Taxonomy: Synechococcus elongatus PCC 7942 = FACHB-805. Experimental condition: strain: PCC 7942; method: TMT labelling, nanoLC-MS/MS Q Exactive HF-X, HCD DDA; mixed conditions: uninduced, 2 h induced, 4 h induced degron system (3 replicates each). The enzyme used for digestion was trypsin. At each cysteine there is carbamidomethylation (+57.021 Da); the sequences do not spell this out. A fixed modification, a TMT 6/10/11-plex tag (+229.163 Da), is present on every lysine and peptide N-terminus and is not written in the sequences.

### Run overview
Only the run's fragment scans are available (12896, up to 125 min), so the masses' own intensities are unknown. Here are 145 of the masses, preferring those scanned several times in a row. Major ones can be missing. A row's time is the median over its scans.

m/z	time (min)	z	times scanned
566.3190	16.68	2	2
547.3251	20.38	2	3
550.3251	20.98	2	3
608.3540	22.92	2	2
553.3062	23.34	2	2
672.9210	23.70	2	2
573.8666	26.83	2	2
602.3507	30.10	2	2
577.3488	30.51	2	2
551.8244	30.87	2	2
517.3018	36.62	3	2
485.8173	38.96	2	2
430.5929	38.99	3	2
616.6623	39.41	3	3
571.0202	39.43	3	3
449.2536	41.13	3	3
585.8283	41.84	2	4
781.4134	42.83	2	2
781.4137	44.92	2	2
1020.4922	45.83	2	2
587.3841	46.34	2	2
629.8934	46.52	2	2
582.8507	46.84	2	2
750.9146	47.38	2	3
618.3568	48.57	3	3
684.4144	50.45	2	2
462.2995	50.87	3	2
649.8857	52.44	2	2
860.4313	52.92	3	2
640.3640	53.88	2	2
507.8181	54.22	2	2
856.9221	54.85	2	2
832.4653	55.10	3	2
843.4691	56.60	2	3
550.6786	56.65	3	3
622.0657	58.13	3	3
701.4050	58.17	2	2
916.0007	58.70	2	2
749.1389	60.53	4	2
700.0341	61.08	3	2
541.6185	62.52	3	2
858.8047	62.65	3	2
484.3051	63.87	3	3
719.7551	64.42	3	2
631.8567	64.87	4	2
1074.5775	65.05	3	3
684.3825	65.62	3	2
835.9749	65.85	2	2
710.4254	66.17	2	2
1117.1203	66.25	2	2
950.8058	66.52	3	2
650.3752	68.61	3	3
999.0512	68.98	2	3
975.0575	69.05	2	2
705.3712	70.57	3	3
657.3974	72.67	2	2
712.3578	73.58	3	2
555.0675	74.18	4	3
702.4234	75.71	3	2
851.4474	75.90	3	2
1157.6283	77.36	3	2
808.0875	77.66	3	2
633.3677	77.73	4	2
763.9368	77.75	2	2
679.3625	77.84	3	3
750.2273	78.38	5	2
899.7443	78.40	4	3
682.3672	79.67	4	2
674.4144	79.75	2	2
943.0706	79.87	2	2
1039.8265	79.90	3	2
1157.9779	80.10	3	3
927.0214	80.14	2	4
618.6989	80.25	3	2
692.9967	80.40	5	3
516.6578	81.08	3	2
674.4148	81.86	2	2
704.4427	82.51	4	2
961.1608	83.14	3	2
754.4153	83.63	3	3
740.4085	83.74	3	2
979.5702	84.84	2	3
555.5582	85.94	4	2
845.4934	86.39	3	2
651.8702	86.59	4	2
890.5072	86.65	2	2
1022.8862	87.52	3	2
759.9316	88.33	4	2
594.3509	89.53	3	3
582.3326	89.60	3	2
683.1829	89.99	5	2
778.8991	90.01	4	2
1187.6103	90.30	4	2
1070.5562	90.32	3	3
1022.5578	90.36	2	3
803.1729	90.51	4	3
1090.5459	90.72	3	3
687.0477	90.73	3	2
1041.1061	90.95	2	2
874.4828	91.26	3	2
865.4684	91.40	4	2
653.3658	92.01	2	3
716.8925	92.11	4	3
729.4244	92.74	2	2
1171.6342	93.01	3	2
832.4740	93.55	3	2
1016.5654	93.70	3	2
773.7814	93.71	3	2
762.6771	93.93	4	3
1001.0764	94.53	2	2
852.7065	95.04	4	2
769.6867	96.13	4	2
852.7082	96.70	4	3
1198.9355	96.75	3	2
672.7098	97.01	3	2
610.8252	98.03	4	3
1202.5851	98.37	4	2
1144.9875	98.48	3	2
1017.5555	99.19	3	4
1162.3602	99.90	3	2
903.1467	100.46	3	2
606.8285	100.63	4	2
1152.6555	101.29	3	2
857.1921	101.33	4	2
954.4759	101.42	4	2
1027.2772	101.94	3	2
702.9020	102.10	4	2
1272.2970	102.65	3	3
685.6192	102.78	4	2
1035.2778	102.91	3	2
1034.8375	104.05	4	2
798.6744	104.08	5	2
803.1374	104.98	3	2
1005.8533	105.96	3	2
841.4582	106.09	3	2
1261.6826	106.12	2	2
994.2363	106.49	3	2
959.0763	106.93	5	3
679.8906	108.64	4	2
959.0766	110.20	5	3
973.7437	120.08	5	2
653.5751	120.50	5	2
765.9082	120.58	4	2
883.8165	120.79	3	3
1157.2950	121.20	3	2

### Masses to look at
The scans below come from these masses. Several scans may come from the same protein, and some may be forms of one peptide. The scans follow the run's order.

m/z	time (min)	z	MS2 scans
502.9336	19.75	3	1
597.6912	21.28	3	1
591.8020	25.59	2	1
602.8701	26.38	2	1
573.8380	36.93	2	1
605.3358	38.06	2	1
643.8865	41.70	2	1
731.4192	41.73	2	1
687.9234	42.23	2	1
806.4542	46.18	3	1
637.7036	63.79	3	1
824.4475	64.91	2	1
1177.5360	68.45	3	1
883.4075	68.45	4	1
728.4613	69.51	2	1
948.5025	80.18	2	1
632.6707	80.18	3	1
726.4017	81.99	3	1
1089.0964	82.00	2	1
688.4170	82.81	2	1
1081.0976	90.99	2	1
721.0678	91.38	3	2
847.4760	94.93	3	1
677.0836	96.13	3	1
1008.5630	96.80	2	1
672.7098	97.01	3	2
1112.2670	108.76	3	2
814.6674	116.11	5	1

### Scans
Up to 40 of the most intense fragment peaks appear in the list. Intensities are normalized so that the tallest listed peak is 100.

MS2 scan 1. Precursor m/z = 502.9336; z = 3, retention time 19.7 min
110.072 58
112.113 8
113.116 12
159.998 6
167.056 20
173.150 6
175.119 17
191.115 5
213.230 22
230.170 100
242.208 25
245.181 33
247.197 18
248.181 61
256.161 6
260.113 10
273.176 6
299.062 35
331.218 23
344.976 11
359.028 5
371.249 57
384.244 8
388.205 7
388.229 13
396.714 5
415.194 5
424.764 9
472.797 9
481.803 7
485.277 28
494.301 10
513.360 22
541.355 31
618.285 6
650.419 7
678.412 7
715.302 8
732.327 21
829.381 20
Fragment annotation: 175.119 -> y1+ +R, 388.229 -> y3+ +VN, 618.285 -> y5+ +DD, 732.327 -> y6+ +N, 829.381 -> y7+ +P, 415.194 -> y7++, 331.218 -> b1+ +T, 541.355 -> b3+ +PI, 678.412 -> b4+ +H, 715.302 -> y6-NH3+, 513.360 -> a3+, 650.419 -> a4+, 110.072 -> imm(H), 230.170 -> tag ion
Best hit: TPIHPNDDVNR
Probability correct: 0.99
Other candidates: none found

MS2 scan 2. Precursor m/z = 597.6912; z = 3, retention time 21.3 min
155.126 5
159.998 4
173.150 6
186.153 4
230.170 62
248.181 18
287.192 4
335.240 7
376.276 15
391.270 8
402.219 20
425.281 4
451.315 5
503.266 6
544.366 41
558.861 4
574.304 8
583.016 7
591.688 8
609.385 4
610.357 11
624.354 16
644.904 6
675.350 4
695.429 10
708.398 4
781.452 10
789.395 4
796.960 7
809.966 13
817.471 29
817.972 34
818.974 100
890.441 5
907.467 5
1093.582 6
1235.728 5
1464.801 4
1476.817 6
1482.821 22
Fragment annotation: 376.276 -> y1+ +K, 544.366 -> y3+ +PA, 451.315 -> y4++ +K, 558.861 -> y7++ +GGT, 609.385 -> y8++ +T, 644.904 -> y9++ +A, 695.429 -> y10++ +T, 287.192 -> b1+ +G, 402.219 -> b2+ +D, 503.266 -> b3+ +T, 574.304 -> b4+ +A, 675.350 -> b5+ +T, 789.395 -> b7+ +GG, 890.441 -> b8+ +T, 624.354 -> b9++ +K, 708.398 -> b11++ +PA, 591.688 -> prec-H2O+++, 230.170 -> tag ion
Best hit: GDTATGGTKPAK
Probability correct: 0.99
Other candidates: none found

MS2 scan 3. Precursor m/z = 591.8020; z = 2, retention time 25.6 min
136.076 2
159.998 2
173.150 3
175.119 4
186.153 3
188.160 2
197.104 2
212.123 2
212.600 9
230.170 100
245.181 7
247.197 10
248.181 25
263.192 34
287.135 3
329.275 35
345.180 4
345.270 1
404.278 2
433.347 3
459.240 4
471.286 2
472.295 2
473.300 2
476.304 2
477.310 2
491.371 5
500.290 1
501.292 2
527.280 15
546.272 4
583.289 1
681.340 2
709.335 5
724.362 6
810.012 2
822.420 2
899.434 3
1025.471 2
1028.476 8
Fragment annotation: 724.362 -> y6+, 459.240 -> b2+ +ND, 546.272 -> b3+ +S, 709.335 -> b4+ +Y, 822.420 -> b5+ +L, 287.135 -> y2-NH3+, 681.340 -> a4+, 583.289 -> prec-NH3++, 136.076 -> imm(Y), 230.170 -> tag ion
Best hit: NDSYLGRE
Probability correct: 0.90
Other candidates: none found

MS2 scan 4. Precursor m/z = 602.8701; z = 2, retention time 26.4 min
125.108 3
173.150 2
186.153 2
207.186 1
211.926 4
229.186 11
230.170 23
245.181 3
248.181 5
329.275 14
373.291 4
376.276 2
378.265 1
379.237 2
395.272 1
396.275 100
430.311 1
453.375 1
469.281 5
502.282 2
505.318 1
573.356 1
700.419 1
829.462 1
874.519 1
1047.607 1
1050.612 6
Fragment annotation: 376.276 -> y1+ +K, 505.318 -> y2+ +E, 874.519 -> y6+, 502.282 -> b3+ +TGN, 700.419 -> b5+ +VV, 829.462 -> b6+ +E, 230.170 -> tag ion
Best hit: TGNVVEK
Probability correct: 0.90
Other candidates: none found

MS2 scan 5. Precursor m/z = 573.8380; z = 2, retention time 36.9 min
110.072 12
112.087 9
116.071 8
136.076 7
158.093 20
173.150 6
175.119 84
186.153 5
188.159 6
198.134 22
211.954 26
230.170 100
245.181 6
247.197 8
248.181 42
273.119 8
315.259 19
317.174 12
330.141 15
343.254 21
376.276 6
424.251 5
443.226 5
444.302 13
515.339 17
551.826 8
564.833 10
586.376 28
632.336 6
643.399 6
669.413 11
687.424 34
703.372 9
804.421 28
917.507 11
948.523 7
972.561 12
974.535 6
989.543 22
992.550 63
Fragment annotation: 175.119 -> y1+ +R, 632.336 -> y6+, 703.372 -> y7+ +A, 804.421 -> y8+ +T, 343.254 -> b1+ +L, 444.302 -> b2+ +T, 515.339 -> b3+ +A, 586.376 -> b4+ +A, 687.424 -> b5+ +T, 972.561 -> b8+ +IGD, 158.093 -> y1-NH3+, 273.119 -> y2-NH3+, 330.141 -> y3-NH3+, 443.226 -> y4-NH3+, 669.413 -> b5-H2O+, 315.259 -> a1+, 564.833 -> prec-H2O++, 112.087 -> imm(R-NH3), 230.170 -> tag ion
Best hit: LTAATIGDR
Probability correct: 0.99
Other candidates: none found

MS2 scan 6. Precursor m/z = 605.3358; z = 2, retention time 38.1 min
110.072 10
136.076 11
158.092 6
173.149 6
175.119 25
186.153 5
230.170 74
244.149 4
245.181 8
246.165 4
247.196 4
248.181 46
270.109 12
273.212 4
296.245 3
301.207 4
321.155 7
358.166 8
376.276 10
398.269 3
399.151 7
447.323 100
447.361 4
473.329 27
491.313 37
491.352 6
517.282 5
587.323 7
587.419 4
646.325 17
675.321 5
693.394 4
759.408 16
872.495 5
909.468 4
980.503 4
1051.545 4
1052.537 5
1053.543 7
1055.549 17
Fragment annotation: 175.119 -> y1+ +R, 693.394 -> y5+, 909.468 -> y7+ +SE, 301.207 -> b1+ +A, 517.282 -> b3+ +SE, 646.325 -> b4+ +E, 759.408 -> b5+ +L, 872.495 -> b6+ +I, 158.092 -> y1-NH3+, 321.155 -> y2-NH3+, 273.212 -> a1+, 136.076 -> imm(Y), 230.170 -> tag ion
Best hit: ASEELIYR
Probability correct: 0.99
Other candidates: none found

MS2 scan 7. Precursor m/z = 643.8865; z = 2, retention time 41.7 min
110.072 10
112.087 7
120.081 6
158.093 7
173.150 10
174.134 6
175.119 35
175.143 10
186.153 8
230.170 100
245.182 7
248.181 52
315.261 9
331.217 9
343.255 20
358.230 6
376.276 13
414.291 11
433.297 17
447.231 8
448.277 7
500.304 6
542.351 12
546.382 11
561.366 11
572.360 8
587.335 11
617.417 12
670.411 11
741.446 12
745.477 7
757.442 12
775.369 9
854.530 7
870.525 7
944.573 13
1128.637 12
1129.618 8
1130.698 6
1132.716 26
Fragment annotation: 175.119 -> y1+ +R, 331.217 -> b1+ +T, 572.360 -> b3+ +IQ, 757.442 -> b5+ +QG, 870.525 -> b6+ +L, 158.093 -> y1-NH3+, 112.087 -> imm(R-NH3), 230.170 -> tag ion
Best hit: TIQQGLLER
Probability correct: 0.90
Other candidates: none found
Looks chimeric with: LAQQALGK, charge 2, m/z 643.91; its peaks: 376.276 -> y1+, 414.291 -> b2+, 433.297 -> y2+, 542.351 -> b3+, 546.382 -> y3+, 617.417 -> y4+, 670.411 -> b4+, 741.446 -> b5+, 745.477 -> y5+, 854.530 -> b6+, 944.573 -> y7+

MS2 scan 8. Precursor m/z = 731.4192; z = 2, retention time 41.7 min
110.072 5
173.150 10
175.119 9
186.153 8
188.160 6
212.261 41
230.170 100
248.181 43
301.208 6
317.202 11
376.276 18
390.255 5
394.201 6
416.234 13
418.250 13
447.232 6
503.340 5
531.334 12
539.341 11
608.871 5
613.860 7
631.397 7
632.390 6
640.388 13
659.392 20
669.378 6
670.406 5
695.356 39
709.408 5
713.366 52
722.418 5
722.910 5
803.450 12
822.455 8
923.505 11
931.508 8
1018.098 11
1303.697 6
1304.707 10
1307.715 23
Fragment annotation: 376.276 -> y1+ +K, 539.341 -> y2+ +Y, 640.388 -> y3+ +T, 803.450 -> y4+ +Y, 931.508 -> y5+ +Q, 317.202 -> b1+ +S, 418.250 -> b2+ +T, 531.334 -> b3+ +L, 659.392 -> b4+ +Q, 822.455 -> b5+ +Y, 923.505 -> b6+ +T, 390.255 -> a2+, 503.340 -> a3+, 631.397 -> a4+, 722.418 -> prec-H2O++, 722.910 -> prec-NH3++, 230.170 -> tag ion
Best hit: STLQYTYK
Probability correct: 0.99
Other candidates: none found

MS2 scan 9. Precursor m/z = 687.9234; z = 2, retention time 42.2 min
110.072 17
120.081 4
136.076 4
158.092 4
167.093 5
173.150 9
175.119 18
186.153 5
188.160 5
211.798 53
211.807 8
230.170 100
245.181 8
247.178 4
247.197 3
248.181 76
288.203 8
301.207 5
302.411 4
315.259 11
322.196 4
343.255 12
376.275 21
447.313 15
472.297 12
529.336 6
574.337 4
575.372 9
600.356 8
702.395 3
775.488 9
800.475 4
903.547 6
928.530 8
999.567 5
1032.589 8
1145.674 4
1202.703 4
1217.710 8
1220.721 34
Fragment annotation: 376.275 -> y1+ +K, 447.313 -> y2+ +A, 575.372 -> y3+ +Q, 775.488 -> y5+ +SL, 903.547 -> y6+ +Q, 1032.589 -> y7+ +E, 343.255 -> b1+ +L, 472.297 -> b2+ +E, 600.356 -> b3+ +Q, 800.475 -> b5+ +SL, 928.530 -> b6+ +Q, 999.567 -> b7+ +A, 315.259 -> a1+, 230.170 -> tag ion
Best hit: LEQSLQAK
Probability correct: 0.99
Other candidates: none found

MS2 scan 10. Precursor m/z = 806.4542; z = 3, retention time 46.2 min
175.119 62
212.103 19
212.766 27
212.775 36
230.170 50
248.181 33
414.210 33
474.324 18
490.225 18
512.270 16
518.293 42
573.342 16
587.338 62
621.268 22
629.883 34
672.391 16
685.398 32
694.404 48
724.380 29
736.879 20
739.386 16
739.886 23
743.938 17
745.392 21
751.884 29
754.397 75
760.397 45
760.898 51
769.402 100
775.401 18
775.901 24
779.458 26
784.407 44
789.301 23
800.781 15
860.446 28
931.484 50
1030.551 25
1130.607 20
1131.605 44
Fragment annotation: 175.119 -> y1+ +R, 518.293 -> y4+ +TIE, 860.446 -> y7+ +VQD, 931.484 -> y8+ +A, 1030.551 -> y9+ +V, 1131.605 -> y10+ +T, 587.338 -> b9++, 694.404 -> b11++ +LT, 743.938 -> b12++ +V, 779.458 -> b13++ +A, 685.398 -> b11-H2O++, 800.781 -> prec-NH3+++, 230.170 -> tag ion
Best hit: HARPLGTPNLTVAVQDTIER
Probability correct: 0.90
Other candidates: none found

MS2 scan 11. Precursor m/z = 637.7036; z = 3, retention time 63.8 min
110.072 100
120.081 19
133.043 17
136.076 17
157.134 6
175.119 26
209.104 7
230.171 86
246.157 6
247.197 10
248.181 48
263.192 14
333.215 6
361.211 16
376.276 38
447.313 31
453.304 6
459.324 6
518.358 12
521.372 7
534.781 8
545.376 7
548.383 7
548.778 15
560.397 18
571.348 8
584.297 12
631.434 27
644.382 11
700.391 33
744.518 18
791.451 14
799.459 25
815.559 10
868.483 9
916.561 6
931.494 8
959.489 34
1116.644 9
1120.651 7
Fragment annotation: 376.276 -> y1+ +K, 447.313 -> y2+ +A, 560.397 -> y3+ +I, 631.434 -> y4+ +A, 744.518 -> y5+ +L, 815.559 -> y6+ +A, 361.211 -> b1+ +M, 571.348 -> b3+ +PI, 700.391 -> b4+ +E, 799.459 -> b5+ +V, 959.489 -> b6+ +C, 548.778 -> b7++ +H, 584.297 -> b8++ +A, 333.215 -> a1+, 931.494 -> a6+, 209.104 -> int. HA, 110.072 -> imm(H), 133.043 -> imm(C(cam)), 230.171 -> tag ion
Best hit: MPIEVCHALAIAK
Probability correct: 0.99
Other candidates: none found

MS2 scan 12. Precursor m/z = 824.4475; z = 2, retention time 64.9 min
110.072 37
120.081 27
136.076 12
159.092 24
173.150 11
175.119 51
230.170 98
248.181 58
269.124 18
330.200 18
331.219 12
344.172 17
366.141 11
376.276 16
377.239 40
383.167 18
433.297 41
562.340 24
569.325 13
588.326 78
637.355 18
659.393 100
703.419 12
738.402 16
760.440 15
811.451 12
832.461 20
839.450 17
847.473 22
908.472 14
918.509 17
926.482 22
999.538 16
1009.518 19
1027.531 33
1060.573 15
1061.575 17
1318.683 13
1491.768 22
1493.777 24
Fragment annotation: 175.119 -> y1+ +R, 588.326 -> y5+, 331.219 -> b1+ +T, 703.419 -> b5+, 832.461 -> b6+ +E, 1060.573 -> b8+ +ID, 344.172 -> y2-NH3+, 159.092 -> imm(W), 230.170 -> tag ion, 1061.575 -> b8+ isotope
Best hit: TGTTIEIDGAVWR
Probability correct: 0.90
Other candidates: none found
Looks chimeric with: FPYTTSTPGNNFASTPEGK, charge 3, m/z 825.42; its peaks: 376.276 -> y1+, 433.297 -> y2+, 562.340 -> y3+, 637.355 -> b3+, 659.393 -> y4+, 738.402 -> b4+, 760.440 -> y5+, 839.450 -> b5+, 847.473 -> y6+, 918.509 -> y7+, 926.482 -> b6+, 1027.531 -> b7+

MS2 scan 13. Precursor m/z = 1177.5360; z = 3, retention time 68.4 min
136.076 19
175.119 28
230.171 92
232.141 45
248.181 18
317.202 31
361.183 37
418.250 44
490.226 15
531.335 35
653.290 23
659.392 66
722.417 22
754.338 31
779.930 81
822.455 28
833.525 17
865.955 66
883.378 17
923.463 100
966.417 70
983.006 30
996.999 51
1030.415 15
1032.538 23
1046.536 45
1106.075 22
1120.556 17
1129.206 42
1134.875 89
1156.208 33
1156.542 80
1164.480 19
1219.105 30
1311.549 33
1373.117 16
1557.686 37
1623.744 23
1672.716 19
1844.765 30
Against scan 8, this peptide measures about 2068.76 Da heavier. Recurring here: that scan's b1+, b2+, b3+, b4+ and b5+.
Fragment annotation: 175.119 -> y1+ +R, 232.141 -> y2+ +G, 361.183 -> y3+ +E, 490.226 -> y4+ +E, 653.290 -> y5+ +Y, 754.338 -> y6+ +T, 883.378 -> y7+ +E, 1030.415 -> y8+ +M(ox), 317.202 -> b1+ +S, 418.250 -> b2+ +T, 531.335 -> b3+ +L, 659.392 -> b4+ +Q, 822.455 -> b5+ +Y, 722.417 -> b8++ +TYK, 779.930 -> b9++ +D, 865.955 -> b11++ +GD, 923.463 -> b12++ +D, 996.999 -> b13++ +F, 1046.536 -> b14++ +V, 966.417 -> y8-CH4SO+, 1156.208 -> prec-CH4SO+++, 136.076 -> imm(Y), 230.171 -> tag ion, 1156.542 -> prec-CH4SO+++ isotope
Best hit: STLQYTYKDGDDFVFM(ox)DM(ox)ETYEEGR
Probability correct: 0.99
Other candidates: none found

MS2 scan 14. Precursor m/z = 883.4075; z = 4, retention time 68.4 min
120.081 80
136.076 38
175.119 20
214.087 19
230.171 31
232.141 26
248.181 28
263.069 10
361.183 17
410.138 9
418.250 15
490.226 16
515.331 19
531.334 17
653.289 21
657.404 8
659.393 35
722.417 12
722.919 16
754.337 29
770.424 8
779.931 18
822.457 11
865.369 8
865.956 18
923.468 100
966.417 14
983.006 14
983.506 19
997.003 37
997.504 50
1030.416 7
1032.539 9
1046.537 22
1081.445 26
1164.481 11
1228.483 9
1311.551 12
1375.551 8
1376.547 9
The same neutral mass as scan 13, in a different charge state and at about the same time. Shared peaks include that scan's b14++, y1+, y2+, y3+, y4+, y5+, y6+ and y8+.
Fragment annotation: 175.119 -> y1+ +R, 232.141 -> y2+ +G, 361.183 -> y3+ +E, 490.226 -> y4+ +E, 653.289 -> y5+ +Y, 754.337 -> y6+ +T, 1030.416 -> y8+ +M(ox)E, 418.250 -> b2+ +ST, 531.334 -> b3+ +L, 659.393 -> b4+ +Q, 822.457 -> b5+ +Y, 722.417 -> b8++ +TYK, 779.931 -> b9++ +D, 865.956 -> b11++ +GD, 923.468 -> b12++ +D, 997.003 -> b13++ +F, 1046.537 -> b14++ +V, 865.369 -> y7-H2O+, 966.417 -> y8-CH4SO+, 1081.445 -> y9-CH4SO+, 1228.483 -> y10-CH4SO+, 1375.551 -> y11-CH4SO+, 263.069 -> int. M(ox)D, 410.138 -> int. FM(ox)D, 120.081 -> imm(F), 136.076 -> imm(Y), 230.171 -> tag ion, 722.919 -> b8++ isotope, 997.504 -> b13++ isotope, 1376.547 -> y11-CH4SO+ isotope
Best hit: STLQYTYKDGDDFVFM(ox)DM(ox)ETYEEGR
Probability correct: 0.99
Other candidates: none found

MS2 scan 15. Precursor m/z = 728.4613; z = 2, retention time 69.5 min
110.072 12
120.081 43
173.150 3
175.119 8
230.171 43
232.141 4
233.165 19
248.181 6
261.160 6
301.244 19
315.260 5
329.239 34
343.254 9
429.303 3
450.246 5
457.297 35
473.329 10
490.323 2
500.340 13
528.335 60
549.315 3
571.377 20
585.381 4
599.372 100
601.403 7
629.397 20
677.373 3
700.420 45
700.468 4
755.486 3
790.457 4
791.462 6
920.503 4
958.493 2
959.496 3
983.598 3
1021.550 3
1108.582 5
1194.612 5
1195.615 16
Fragment annotation: 473.329 -> y2+ +PK, 343.254 -> b1+ +L, 585.381 -> b3+ +LE, 755.486 -> b5+ +LG, 983.598 -> b7+ +VE, 315.260 -> a1+, 230.171 -> tag ion
Best hit: LLELGVEPK
Probability correct: 0.90
Other candidates: none found

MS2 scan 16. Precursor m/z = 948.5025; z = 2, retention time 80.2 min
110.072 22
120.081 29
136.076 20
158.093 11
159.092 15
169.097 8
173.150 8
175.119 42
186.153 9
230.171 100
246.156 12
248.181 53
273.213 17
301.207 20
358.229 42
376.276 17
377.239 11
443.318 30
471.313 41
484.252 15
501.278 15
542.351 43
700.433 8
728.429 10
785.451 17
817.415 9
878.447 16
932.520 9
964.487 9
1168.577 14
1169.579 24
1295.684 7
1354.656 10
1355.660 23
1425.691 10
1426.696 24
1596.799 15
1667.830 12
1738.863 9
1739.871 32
Fragment annotation: 175.119 -> y1+ +R, 246.156 -> y2+ +A, 501.278 -> y5+ +PAS, 817.415 -> y9+, 964.487 -> y10+ +F, 1168.577 -> y12+ +GF, 1354.656 -> y13+ +W, 1425.691 -> y14+ +A, 301.207 -> b1+ +A, 358.229 -> b2+ +G, 471.313 -> b3+ +I, 542.351 -> b4+ +A, 728.429 -> b5+ +W, 785.451 -> b6+ +G, 932.520 -> b7+ +F, 158.093 -> y1-NH3+, 484.252 -> y5-NH3+, 273.213 -> a1+, 443.318 -> a3+, 700.433 -> a5+, 169.097 -> int. PA, 120.081 -> imm(F), 159.092 -> imm(W), 230.171 -> tag ion
Best hit: AGIAWGFFSGATPASAR
Probability correct: 0.99
Other candidates: none found

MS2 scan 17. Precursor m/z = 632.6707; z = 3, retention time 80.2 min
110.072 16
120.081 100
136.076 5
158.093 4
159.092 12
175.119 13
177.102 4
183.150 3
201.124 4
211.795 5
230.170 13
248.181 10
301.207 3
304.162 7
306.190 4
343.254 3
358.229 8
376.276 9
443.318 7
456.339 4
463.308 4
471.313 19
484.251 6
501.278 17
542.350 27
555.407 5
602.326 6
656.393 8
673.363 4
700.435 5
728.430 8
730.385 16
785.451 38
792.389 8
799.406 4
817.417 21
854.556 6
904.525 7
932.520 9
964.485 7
Same neutral mass as scan 16, in a different charge state and at about the same time. Shared peaks include scan 16's b4+, b5+, b6+, b7+, y1+, y5+, y9+ and y10+.
Fragment annotation: 175.119 -> y1+ +R, 501.278 -> y5+, 602.326 -> y6+ +T, 673.363 -> y7+ +A, 730.385 -> y8+ +G, 817.417 -> y9+ +S, 964.485 -> y10+ +F, 301.207 -> b1+ +A, 358.229 -> b2+ +G, 471.313 -> b3+ +I, 542.350 -> b4+ +A, 728.430 -> b5+ +W, 785.451 -> b6+ +G, 932.520 -> b7+ +F, 158.093 -> y1-NH3+, 484.251 -> y5-NH3+, 799.406 -> y9-H2O+, 443.318 -> a3+, 700.435 -> a5+, 904.525 -> a7+, 120.081 -> imm(F), 159.092 -> imm(W), 230.170 -> tag ion
Best hit: AGIAWGFFSGATPASAR
Probability correct: 0.99
Other candidates: none found

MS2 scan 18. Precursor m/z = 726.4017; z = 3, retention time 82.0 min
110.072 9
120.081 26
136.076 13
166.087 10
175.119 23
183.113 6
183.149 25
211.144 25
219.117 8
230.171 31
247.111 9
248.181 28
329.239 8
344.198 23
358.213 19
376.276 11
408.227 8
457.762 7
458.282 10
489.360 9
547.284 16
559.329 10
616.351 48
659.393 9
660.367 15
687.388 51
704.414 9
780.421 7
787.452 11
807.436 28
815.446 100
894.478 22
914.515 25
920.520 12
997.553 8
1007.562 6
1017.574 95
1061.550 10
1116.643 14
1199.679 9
Fragment annotation: 175.119 -> y1+ +R, 547.284 -> y5+, 660.367 -> y6+ +I, 807.436 -> y7+ +F, 920.520 -> y8+ +L, 1017.574 -> y9+ +P, 1116.643 -> y10+ +V, 329.239 -> b1+ +V, 458.282 -> b2+ +E, 559.329 -> b3+ +T, 616.351 -> b4+ +G, 687.388 -> b5+ +A, 815.446 -> b6+ +Q, 914.515 -> b7+ +V, 1061.550 -> b8+ +M(ox), 1199.679 -> y11-CH4SO+, 997.553 -> b8-CH4SO+, 659.393 -> a5+, 787.452 -> a6+, 183.149 -> int. PL-CO, 211.144 -> int. PL, 219.117 -> int. VM(ox)-CO, 247.111 -> int. VM(ox), 358.213 -> int. PLF, 120.081 -> imm(F), 230.171 -> tag ion
Best hit: VETGAQVM(ox)VPLFISVGER
Probability correct: 0.99
Other candidates: none found

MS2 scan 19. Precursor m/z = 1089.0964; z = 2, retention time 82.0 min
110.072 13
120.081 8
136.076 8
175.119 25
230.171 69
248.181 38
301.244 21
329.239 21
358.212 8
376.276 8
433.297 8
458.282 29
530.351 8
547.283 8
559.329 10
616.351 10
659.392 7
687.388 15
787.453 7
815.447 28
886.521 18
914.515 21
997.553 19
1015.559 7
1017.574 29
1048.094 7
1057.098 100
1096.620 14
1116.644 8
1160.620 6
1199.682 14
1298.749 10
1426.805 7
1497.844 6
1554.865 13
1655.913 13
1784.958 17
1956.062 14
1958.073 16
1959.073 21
The same neutral mass as scan 18, at another charge and at about the same time. Recurring here: scan 18's b4+, b5+, b6+, b7+, y1+, y5+, y9+ and y10+.
Fragment annotation: 175.119 -> y1+ +R, 547.283 -> y5+, 1017.574 -> y9+, 1116.644 -> y10+ +V, 329.239 -> b1+ +V, 458.282 -> b2+ +E, 559.329 -> b3+ +T, 616.351 -> b4+ +G, 687.388 -> b5+ +A, 815.447 -> b6+ +Q, 914.515 -> b7+ +V, 1160.620 -> b9+ +M(ox)V, 1199.682 -> y11-CH4SO+, 1298.749 -> y12-CH4SO+, 1426.805 -> y13-CH4SO+, 1497.844 -> y14-CH4SO+, 1554.865 -> y15-CH4SO+, 1655.913 -> y16-CH4SO+, 1784.958 -> y17-CH4SO+, 997.553 -> b8-CH4SO+, 1096.620 -> b9-CH4SO+, 301.244 -> a1+, 659.392 -> a5+, 787.453 -> a6+, 886.521 -> a7+, 1057.098 -> prec-CH4SO++, 358.212 -> int. PLF, 120.081 -> imm(F), 230.171 -> tag ion
Best hit: VETGAQVM(ox)VPLFISVGER
Probability correct: 0.99
Other candidates: none found

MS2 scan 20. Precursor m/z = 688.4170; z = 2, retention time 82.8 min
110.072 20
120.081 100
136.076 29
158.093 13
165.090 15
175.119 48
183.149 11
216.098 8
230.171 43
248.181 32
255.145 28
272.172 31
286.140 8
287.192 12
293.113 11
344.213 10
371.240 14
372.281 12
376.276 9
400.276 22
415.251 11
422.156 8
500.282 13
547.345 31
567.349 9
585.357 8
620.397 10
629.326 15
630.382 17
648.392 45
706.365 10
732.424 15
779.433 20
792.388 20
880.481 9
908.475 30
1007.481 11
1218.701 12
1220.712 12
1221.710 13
Fragment annotation: 175.119 -> y1+ +R, 344.213 -> b1+ +N, 415.251 -> b2+ +A, 585.357 -> b4+ +LG, 732.424 -> b5+ +F, 158.093 -> y1-NH3+, 567.349 -> b4-H2O+, 120.081 -> imm(F), 230.171 -> tag ion
Best hit: NALGFLATLAR
Probability correct: 0.99
Other candidates: none found
Looks chimeric with: GIFTMEFSQYEEVPR, charge 3, m/z 688.01; its peaks: 272.172 -> y2+, 371.240 -> y3+, 400.276 -> b2+, 500.282 -> y4+, 547.345 -> b3+, 629.326 -> y5+, 648.392 -> b4+, 779.433 -> b5+, 792.388 -> y6+, 908.475 -> b6+, 1007.481 -> y8+

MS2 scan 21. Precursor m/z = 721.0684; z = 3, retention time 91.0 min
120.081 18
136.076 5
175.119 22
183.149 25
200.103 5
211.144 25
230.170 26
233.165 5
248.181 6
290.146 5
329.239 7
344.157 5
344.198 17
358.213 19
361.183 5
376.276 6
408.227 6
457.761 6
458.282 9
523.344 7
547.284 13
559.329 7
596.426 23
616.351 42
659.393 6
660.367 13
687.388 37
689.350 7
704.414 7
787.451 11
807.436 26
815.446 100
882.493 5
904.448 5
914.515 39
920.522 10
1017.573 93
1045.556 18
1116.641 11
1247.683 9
Compared with scan 19, the neutral mass is about 15.99 Da lighter. The peaks in common include that scan's b4+, b5+, b6+, b7+, y1+, y5+, y9+ and y10+.
Fragment annotation: 175.119 -> y1+ +R, 361.183 -> y3+ +GE, 547.284 -> y5+ +SV, 660.367 -> y6+ +I, 807.436 -> y7+ +F, 920.522 -> y8+ +L, 1017.573 -> y9+ +P, 1116.641 -> y10+ +V, 1247.683 -> y11+ +M, 329.239 -> b1+ +V, 458.282 -> b2+ +E, 559.329 -> b3+ +T, 616.351 -> b4+ +G, 687.388 -> b5+ +A, 815.446 -> b6+ +Q, 914.515 -> b7+ +V, 1045.556 -> b8+ +M, 344.157 -> y3-NH3+, 659.393 -> a5+, 787.451 -> a6+, 183.149 -> int. PL-CO, 200.103 -> int. AQ, 211.144 -> int. PL, 358.213 -> int. PLF, 120.081 -> imm(F), 230.170 -> tag ion
Best hit: VETGAQVMVPLFISVGER
Probability correct: 0.99
Other candidates: none found

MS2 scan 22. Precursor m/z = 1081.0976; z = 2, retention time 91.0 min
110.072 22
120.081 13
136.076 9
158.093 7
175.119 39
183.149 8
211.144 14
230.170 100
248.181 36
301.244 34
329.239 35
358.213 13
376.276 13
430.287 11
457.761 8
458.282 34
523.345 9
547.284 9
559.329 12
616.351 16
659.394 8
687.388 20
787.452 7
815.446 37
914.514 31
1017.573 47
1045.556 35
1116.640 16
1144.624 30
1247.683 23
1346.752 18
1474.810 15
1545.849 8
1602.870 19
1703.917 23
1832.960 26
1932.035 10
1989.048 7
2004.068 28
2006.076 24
Same neutral mass as scan 21, in a different charge state and at about the same time. Shared peaks include that scan's b6+, b7+, b8+, y1+, y5+, y9+, y10+ and y11+.
Fragment annotation: 175.119 -> y1+ +R, 547.284 -> y5+, 1017.573 -> y9+, 1116.640 -> y10+ +V, 1247.683 -> y11+ +M, 1346.752 -> y12+ +V, 1474.810 -> y13+ +Q, 1545.849 -> y14+ +A, 1602.870 -> y15+ +G, 1703.917 -> y16+ +T, 1832.960 -> y17+ +E, 329.239 -> b1+ +V, 458.282 -> b2+ +E, 559.329 -> b3+ +T, 616.351 -> b4+ +G, 687.388 -> b5+ +A, 815.446 -> b6+ +Q, 914.514 -> b7+ +V, 1045.556 -> b8+ +M, 1144.624 -> b9+ +V, 158.093 -> y1-NH3+, 301.244 -> a1+, 430.287 -> a2+, 659.394 -> a5+, 787.452 -> a6+, 183.149 -> int. PL-CO, 211.144 -> int. PL, 358.213 -> int. PLF, 120.081 -> imm(F), 230.170 -> tag ion
Best hit: VETGAQVMVPLFISVGER
Probability correct: 0.99
Other candidates: none found

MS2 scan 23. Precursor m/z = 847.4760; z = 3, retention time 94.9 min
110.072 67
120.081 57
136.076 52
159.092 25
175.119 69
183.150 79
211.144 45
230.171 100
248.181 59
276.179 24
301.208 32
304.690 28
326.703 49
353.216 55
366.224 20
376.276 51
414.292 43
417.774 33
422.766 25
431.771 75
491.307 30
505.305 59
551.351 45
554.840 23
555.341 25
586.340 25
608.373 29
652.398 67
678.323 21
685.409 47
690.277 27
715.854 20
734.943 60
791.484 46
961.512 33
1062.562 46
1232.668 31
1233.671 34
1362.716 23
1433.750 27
Fragment annotation: 175.119 -> y1+ +R, 678.323 -> y5+, 961.512 -> y8+ +GLL, 1062.562 -> y9+ +T, 1232.668 -> y11+ +GI, 301.208 -> b1+ +A, 414.292 -> b2+ +L, 551.351 -> b3+ +H, 276.179 -> b3++, 652.398 -> b4+ +T, 326.703 -> b4++, 431.771 -> b6++ +PI, 505.305 -> b7++ +F, 554.840 -> b8++ +V, 366.224 -> b5-H2O++, 422.766 -> b6-H2O++, 183.150 -> int. PI-CO, 211.144 -> int. PI, 110.072 -> imm(H), 120.081 -> imm(F), 230.171 -> tag ion, 555.341 -> b8++ isotope, 1233.671 -> y11+ isotope
Best hit: ALHTPIFVAEGITGLLTECLR
Probability correct: 0.99
Other candidates: none found

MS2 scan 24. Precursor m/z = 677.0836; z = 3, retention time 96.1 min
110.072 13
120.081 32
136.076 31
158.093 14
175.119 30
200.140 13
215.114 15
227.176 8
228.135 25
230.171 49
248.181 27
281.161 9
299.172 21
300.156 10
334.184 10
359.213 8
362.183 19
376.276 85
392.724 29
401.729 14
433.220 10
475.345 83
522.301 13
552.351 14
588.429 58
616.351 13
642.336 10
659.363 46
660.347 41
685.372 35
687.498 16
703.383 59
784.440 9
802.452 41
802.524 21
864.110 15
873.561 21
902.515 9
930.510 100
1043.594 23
Fragment annotation: 376.276 -> y1+ +K, 475.345 -> y2+ +V, 588.429 -> y3+ +L, 687.498 -> y4+ +V, 802.524 -> y5+ +D, 873.561 -> y6+ +A, 359.213 -> b1+ +E, 616.351 -> b4+ +LGS, 703.383 -> b5+ +S, 802.452 -> b6+ +V, 930.510 -> b7+ +Q, 1043.594 -> b8+ +I, 685.372 -> b5-H2O+, 784.440 -> b6-H2O+, 902.515 -> a7+, 200.140 -> int. VQ-CO, 227.176 -> int. IL, 228.135 -> int. VQ, 300.156 -> int. LAD, 230.171 -> tag ion
Best hit: ELGSSVQILADVLVK
Probability correct: 0.99
Other candidates: none found

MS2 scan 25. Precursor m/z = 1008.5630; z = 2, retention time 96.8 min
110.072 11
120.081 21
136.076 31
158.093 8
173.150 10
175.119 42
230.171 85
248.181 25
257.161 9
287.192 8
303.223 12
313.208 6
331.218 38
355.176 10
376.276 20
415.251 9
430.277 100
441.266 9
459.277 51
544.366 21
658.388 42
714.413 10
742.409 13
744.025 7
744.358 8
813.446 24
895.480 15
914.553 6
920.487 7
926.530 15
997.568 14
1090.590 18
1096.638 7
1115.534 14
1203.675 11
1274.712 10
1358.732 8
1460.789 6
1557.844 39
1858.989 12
Fragment annotation: 175.119 -> y1+ +R, 430.277 -> y4+ +GVV, 658.388 -> y6+ +ID, 920.487 -> y8+ +FD, 1090.590 -> y10+ +AV, 1203.675 -> y11+ +I, 1274.712 -> y12+ +A, 1460.789 -> y13+ +W, 1557.844 -> y14+ +P, 331.218 -> b1+ +T, 459.277 -> b2+ +Q, 742.409 -> b4+ +PW, 813.446 -> b5+ +A, 926.530 -> b6+ +I, 997.568 -> b7+ +A, 1096.638 -> b8+ +V, 1358.732 -> b10+ +FD, 158.093 -> y1-NH3+, 257.161 -> y2-NH3+, 441.266 -> b2-H2O+, 303.223 -> a1+, 714.413 -> a4+, 355.176 -> int. PWA, 120.081 -> imm(F), 230.171 -> tag ion
Best hit: TQPWAIAVFDIDGVVR
Probability correct: 0.99
Other candidates: none found

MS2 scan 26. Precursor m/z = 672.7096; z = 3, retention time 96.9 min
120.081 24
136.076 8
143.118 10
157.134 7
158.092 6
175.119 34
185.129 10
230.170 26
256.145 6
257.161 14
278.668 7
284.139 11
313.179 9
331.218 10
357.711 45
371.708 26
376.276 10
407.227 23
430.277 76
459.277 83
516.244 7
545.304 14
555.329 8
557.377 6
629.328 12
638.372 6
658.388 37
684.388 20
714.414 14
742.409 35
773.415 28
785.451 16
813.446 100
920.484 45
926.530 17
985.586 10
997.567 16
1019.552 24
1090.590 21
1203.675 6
The same neutral mass as scan 25, at another charge and at about the same time. The peaks in common include that scan's b6+, b7+, y1+, y4+, y6+, y8+, y10+ and y11+.
Fragment annotation: 175.119 -> y1+ +R, 430.277 -> y4+ +GVV, 545.304 -> y5+ +D, 658.388 -> y6+ +I, 773.415 -> y7+ +D, 920.484 -> y8+ +F, 1019.552 -> y9+ +V, 1090.590 -> y10+ +A, 1203.675 -> y11+ +I, 331.218 -> b1+ +T, 459.277 -> b2+ +Q, 742.409 -> b4+ +PW, 813.446 -> b5+ +A, 926.530 -> b6+ +I, 997.567 -> b7+ +A, 158.092 -> y1-NH3+, 257.161 -> y2-NH3+, 714.414 -> a4+, 785.451 -> a5+, 157.134 -> int. AI-CO, 185.129 -> int. AI, 256.145 -> int. PW-CO, 284.139 -> int. PW, 120.081 -> imm(F), 230.170 -> tag ion
Best hit: TQPWAIAVFDIDGVVR
Probability correct: 0.99
Other candidates: none found

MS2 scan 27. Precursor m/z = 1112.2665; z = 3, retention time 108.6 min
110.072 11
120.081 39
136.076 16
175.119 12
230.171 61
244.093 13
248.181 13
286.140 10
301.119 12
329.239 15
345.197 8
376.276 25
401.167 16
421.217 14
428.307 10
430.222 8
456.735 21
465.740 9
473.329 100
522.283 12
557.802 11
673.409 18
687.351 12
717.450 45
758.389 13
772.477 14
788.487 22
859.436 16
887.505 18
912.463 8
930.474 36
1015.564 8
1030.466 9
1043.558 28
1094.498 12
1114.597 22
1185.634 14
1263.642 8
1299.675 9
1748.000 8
Fragment annotation: 376.276 -> y1+ +K, 473.329 -> y2+ +P, 717.450 -> y4+ +PF, 788.487 -> y5+ +A, 687.351 -> b4+, 758.389 -> b5+ +A, 859.436 -> b6+ +T, 930.474 -> b7+ +A, 1043.558 -> b8+ +L, 1114.597 -> b9+ +A, 1185.634 -> b10+ +A, 1299.675 -> b12+ +GG, 912.463 -> b7-H2O+, 1015.564 -> a8+, 244.093 -> int. EN, 120.081 -> imm(F), 230.171 -> tag ion
Best hit: AEQEATALAAGGVNGIIVENFFDAPFPK
Probability correct: 0.90
Other candidates: none found

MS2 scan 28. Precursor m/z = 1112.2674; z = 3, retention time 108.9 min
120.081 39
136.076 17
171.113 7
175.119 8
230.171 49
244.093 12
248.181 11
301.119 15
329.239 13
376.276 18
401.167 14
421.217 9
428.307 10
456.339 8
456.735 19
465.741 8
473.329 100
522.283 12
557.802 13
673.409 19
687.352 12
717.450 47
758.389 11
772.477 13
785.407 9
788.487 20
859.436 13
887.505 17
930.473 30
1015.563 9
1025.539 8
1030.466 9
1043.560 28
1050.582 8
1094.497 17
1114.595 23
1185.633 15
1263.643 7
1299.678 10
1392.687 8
The same precursor as scan 27 and at about the same time. Shared peaks include that scan's b8+, b9+, b10+, b12+, y1+, y2+, y4+ and y5+.
Fragment annotation: 376.276 -> y1+ +K, 473.329 -> y2+ +P, 717.450 -> y4+ +PF, 788.487 -> y5+ +A, 1050.582 -> y7+ +FD, 687.352 -> b4+, 758.389 -> b5+ +A, 859.436 -> b6+ +T, 930.473 -> b7+ +A, 1043.560 -> b8+ +L, 1114.595 -> b9+ +A, 1185.633 -> b10+ +A, 1299.678 -> b12+ +GG, 1025.539 -> b8-H2O+, 1015.563 -> a8+, 171.113 -> int. GI, 244.093 -> int. EN, 120.081 -> imm(F), 230.171 -> tag ion
Best hit: AEQEATALAAGGVNGIIVENFFDAPFPK
Probability correct: 0.90
Other candidates: none found

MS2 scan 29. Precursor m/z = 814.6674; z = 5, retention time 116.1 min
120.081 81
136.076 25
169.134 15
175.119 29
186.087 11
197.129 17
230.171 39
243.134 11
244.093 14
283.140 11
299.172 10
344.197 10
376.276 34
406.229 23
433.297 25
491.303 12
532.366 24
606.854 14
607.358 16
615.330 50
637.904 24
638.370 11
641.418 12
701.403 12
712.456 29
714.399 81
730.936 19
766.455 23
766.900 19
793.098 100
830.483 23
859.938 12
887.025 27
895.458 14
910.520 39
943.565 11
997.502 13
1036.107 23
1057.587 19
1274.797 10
Fragment annotation: 175.119 -> y1+ +R, 1274.797 -> y10+, 637.904 -> y10++, 730.936 -> y12++ +AD, 766.455 -> y13++ +A, 830.483 -> y14++ +Q, 887.025 -> y15++ +L, 943.565 -> y16++ +L, 1036.107 -> y18++ +GQ, 615.330 -> b5+, 714.399 -> b6+ +V, 910.520 -> b8+ +PV, 1057.587 -> b9+ +F, 169.134 -> int. VP-CO, 186.087 -> int. GQ, 197.129 -> int. VP, 243.134 -> int. IE, 244.093 -> int. EN, 299.172 -> int. IGQ, 344.197 -> int. PVF, 120.081 -> imm(F), 230.171 -> tag ion
Best hit: AAAGDVPVFIGSGASIENIGQLLQAADGVIVSSSLKR
Probability correct: 0.90
Other candidates: none found

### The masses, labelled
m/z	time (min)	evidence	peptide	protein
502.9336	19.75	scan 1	TPIHPNDDVNR	fumC
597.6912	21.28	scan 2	GDTATGGTKPAK	efp
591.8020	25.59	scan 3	NDSYLGRE	efp
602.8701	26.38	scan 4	TGNVVEK	efp
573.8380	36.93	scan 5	LTAATIGDR	efp
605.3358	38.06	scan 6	ASEELIYR	HAD-superfamily subfamily IA (Q31KP3)
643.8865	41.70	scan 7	TIQQGLLER	pyrD
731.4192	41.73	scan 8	STLQYTYK	efp
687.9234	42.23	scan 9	LEQSLQAK	fumC
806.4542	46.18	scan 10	HARPLGTPNLTVAVQDTIER	Photosystem I assembly BtpA (Q31K76)
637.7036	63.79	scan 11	MPIEVCHALAIAK	fumC
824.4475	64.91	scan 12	TGTTIEIDGAVWR	efp
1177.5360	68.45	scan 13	STLQYTYKDGDDFVFM(ox)DM(ox)ETYEEGR	efp
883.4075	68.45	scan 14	STLQYTYKDGDDFVFM(ox)DM(ox)ETYEEGR	efp
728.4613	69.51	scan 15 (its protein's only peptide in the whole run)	LLELGVEPK	Uncharacterized protein (Q31K82) (rests on one peptide)
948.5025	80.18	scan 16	AGIAWGFFSGATPASAR	HAD-superfamily subfamily IA (Q31KP3)
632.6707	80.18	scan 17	AGIAWGFFSGATPASAR	HAD-superfamily subfamily IA (Q31KP3)
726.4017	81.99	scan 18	VETGAQVM(ox)VPLFISVGER	efp
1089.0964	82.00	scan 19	VETGAQVM(ox)VPLFISVGER	efp
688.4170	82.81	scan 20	NALGFLATLAR	pyrD
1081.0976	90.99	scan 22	VETGAQVMVPLFISVGER	efp
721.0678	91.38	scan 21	VETGAQVMVPLFISVGER	efp
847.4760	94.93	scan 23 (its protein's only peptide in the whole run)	ALHTPIFVAEGITGLLTECLR	Fe-S oxidoreductase (Q31LS1) (rests on one peptide)
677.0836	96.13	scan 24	ELGSSVQILADVLVK	Photosystem I assembly BtpA (Q31K76)
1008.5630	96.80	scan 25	TQPWAIAVFDIDGVVR	HAD-superfamily subfamily IA (Q31KP3)
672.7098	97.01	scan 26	TQPWAIAVFDIDGVVR	HAD-superfamily subfamily IA (Q31KP3)
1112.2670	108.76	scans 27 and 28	AEQEATALAAGGVNGIIVENFFDAPFPK	Photosystem I assembly BtpA (Q31K76)
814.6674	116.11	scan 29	AAAGDVPVFIGSGASIENIGQLLQAADGVIVSSSLKR	Photosystem I assembly BtpA (Q31K76)

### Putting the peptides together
- Scans 1, 9 and 11: 3 peptides of Fumarate hydratase class II (fumC, Q31PI2). These scans cover residues 43-55, 129-139 and 170-177 of its 463 residues.
- Scans 2, 3, 4, 5, 8, 12, 13, 14, 18, 19, 21 and 22: 8 peptides of Elongation factor P (efp, Q54760). These scans cover residues 9-21, 46-52, 68-101, 142-171 and 178-185 of its 185 residues.
- Scans 6, 16, 17, 25 and 26: 3 peptides of HAD-superfamily subfamily IA (Synpcc7942_2346, Q31KP3). These scans cover residues 2-17, 61-68 and 128-144 of its 261 residues.
- Scans 7 and 20: 2 peptides of Dihydroorotate dehydrogenase (quinone) (pyrD, Q31RJ7). These scans cover residues 26-36 and 350-358 of its 378 residues.
- Scans 10, 24, 27, 28 and 29: 4 peptides of Photosystem I assembly BtpA (Synpcc7942_2513, Q31K76). These scans cover residues 46-73, 152-186 and 213-249 of its 294 residues.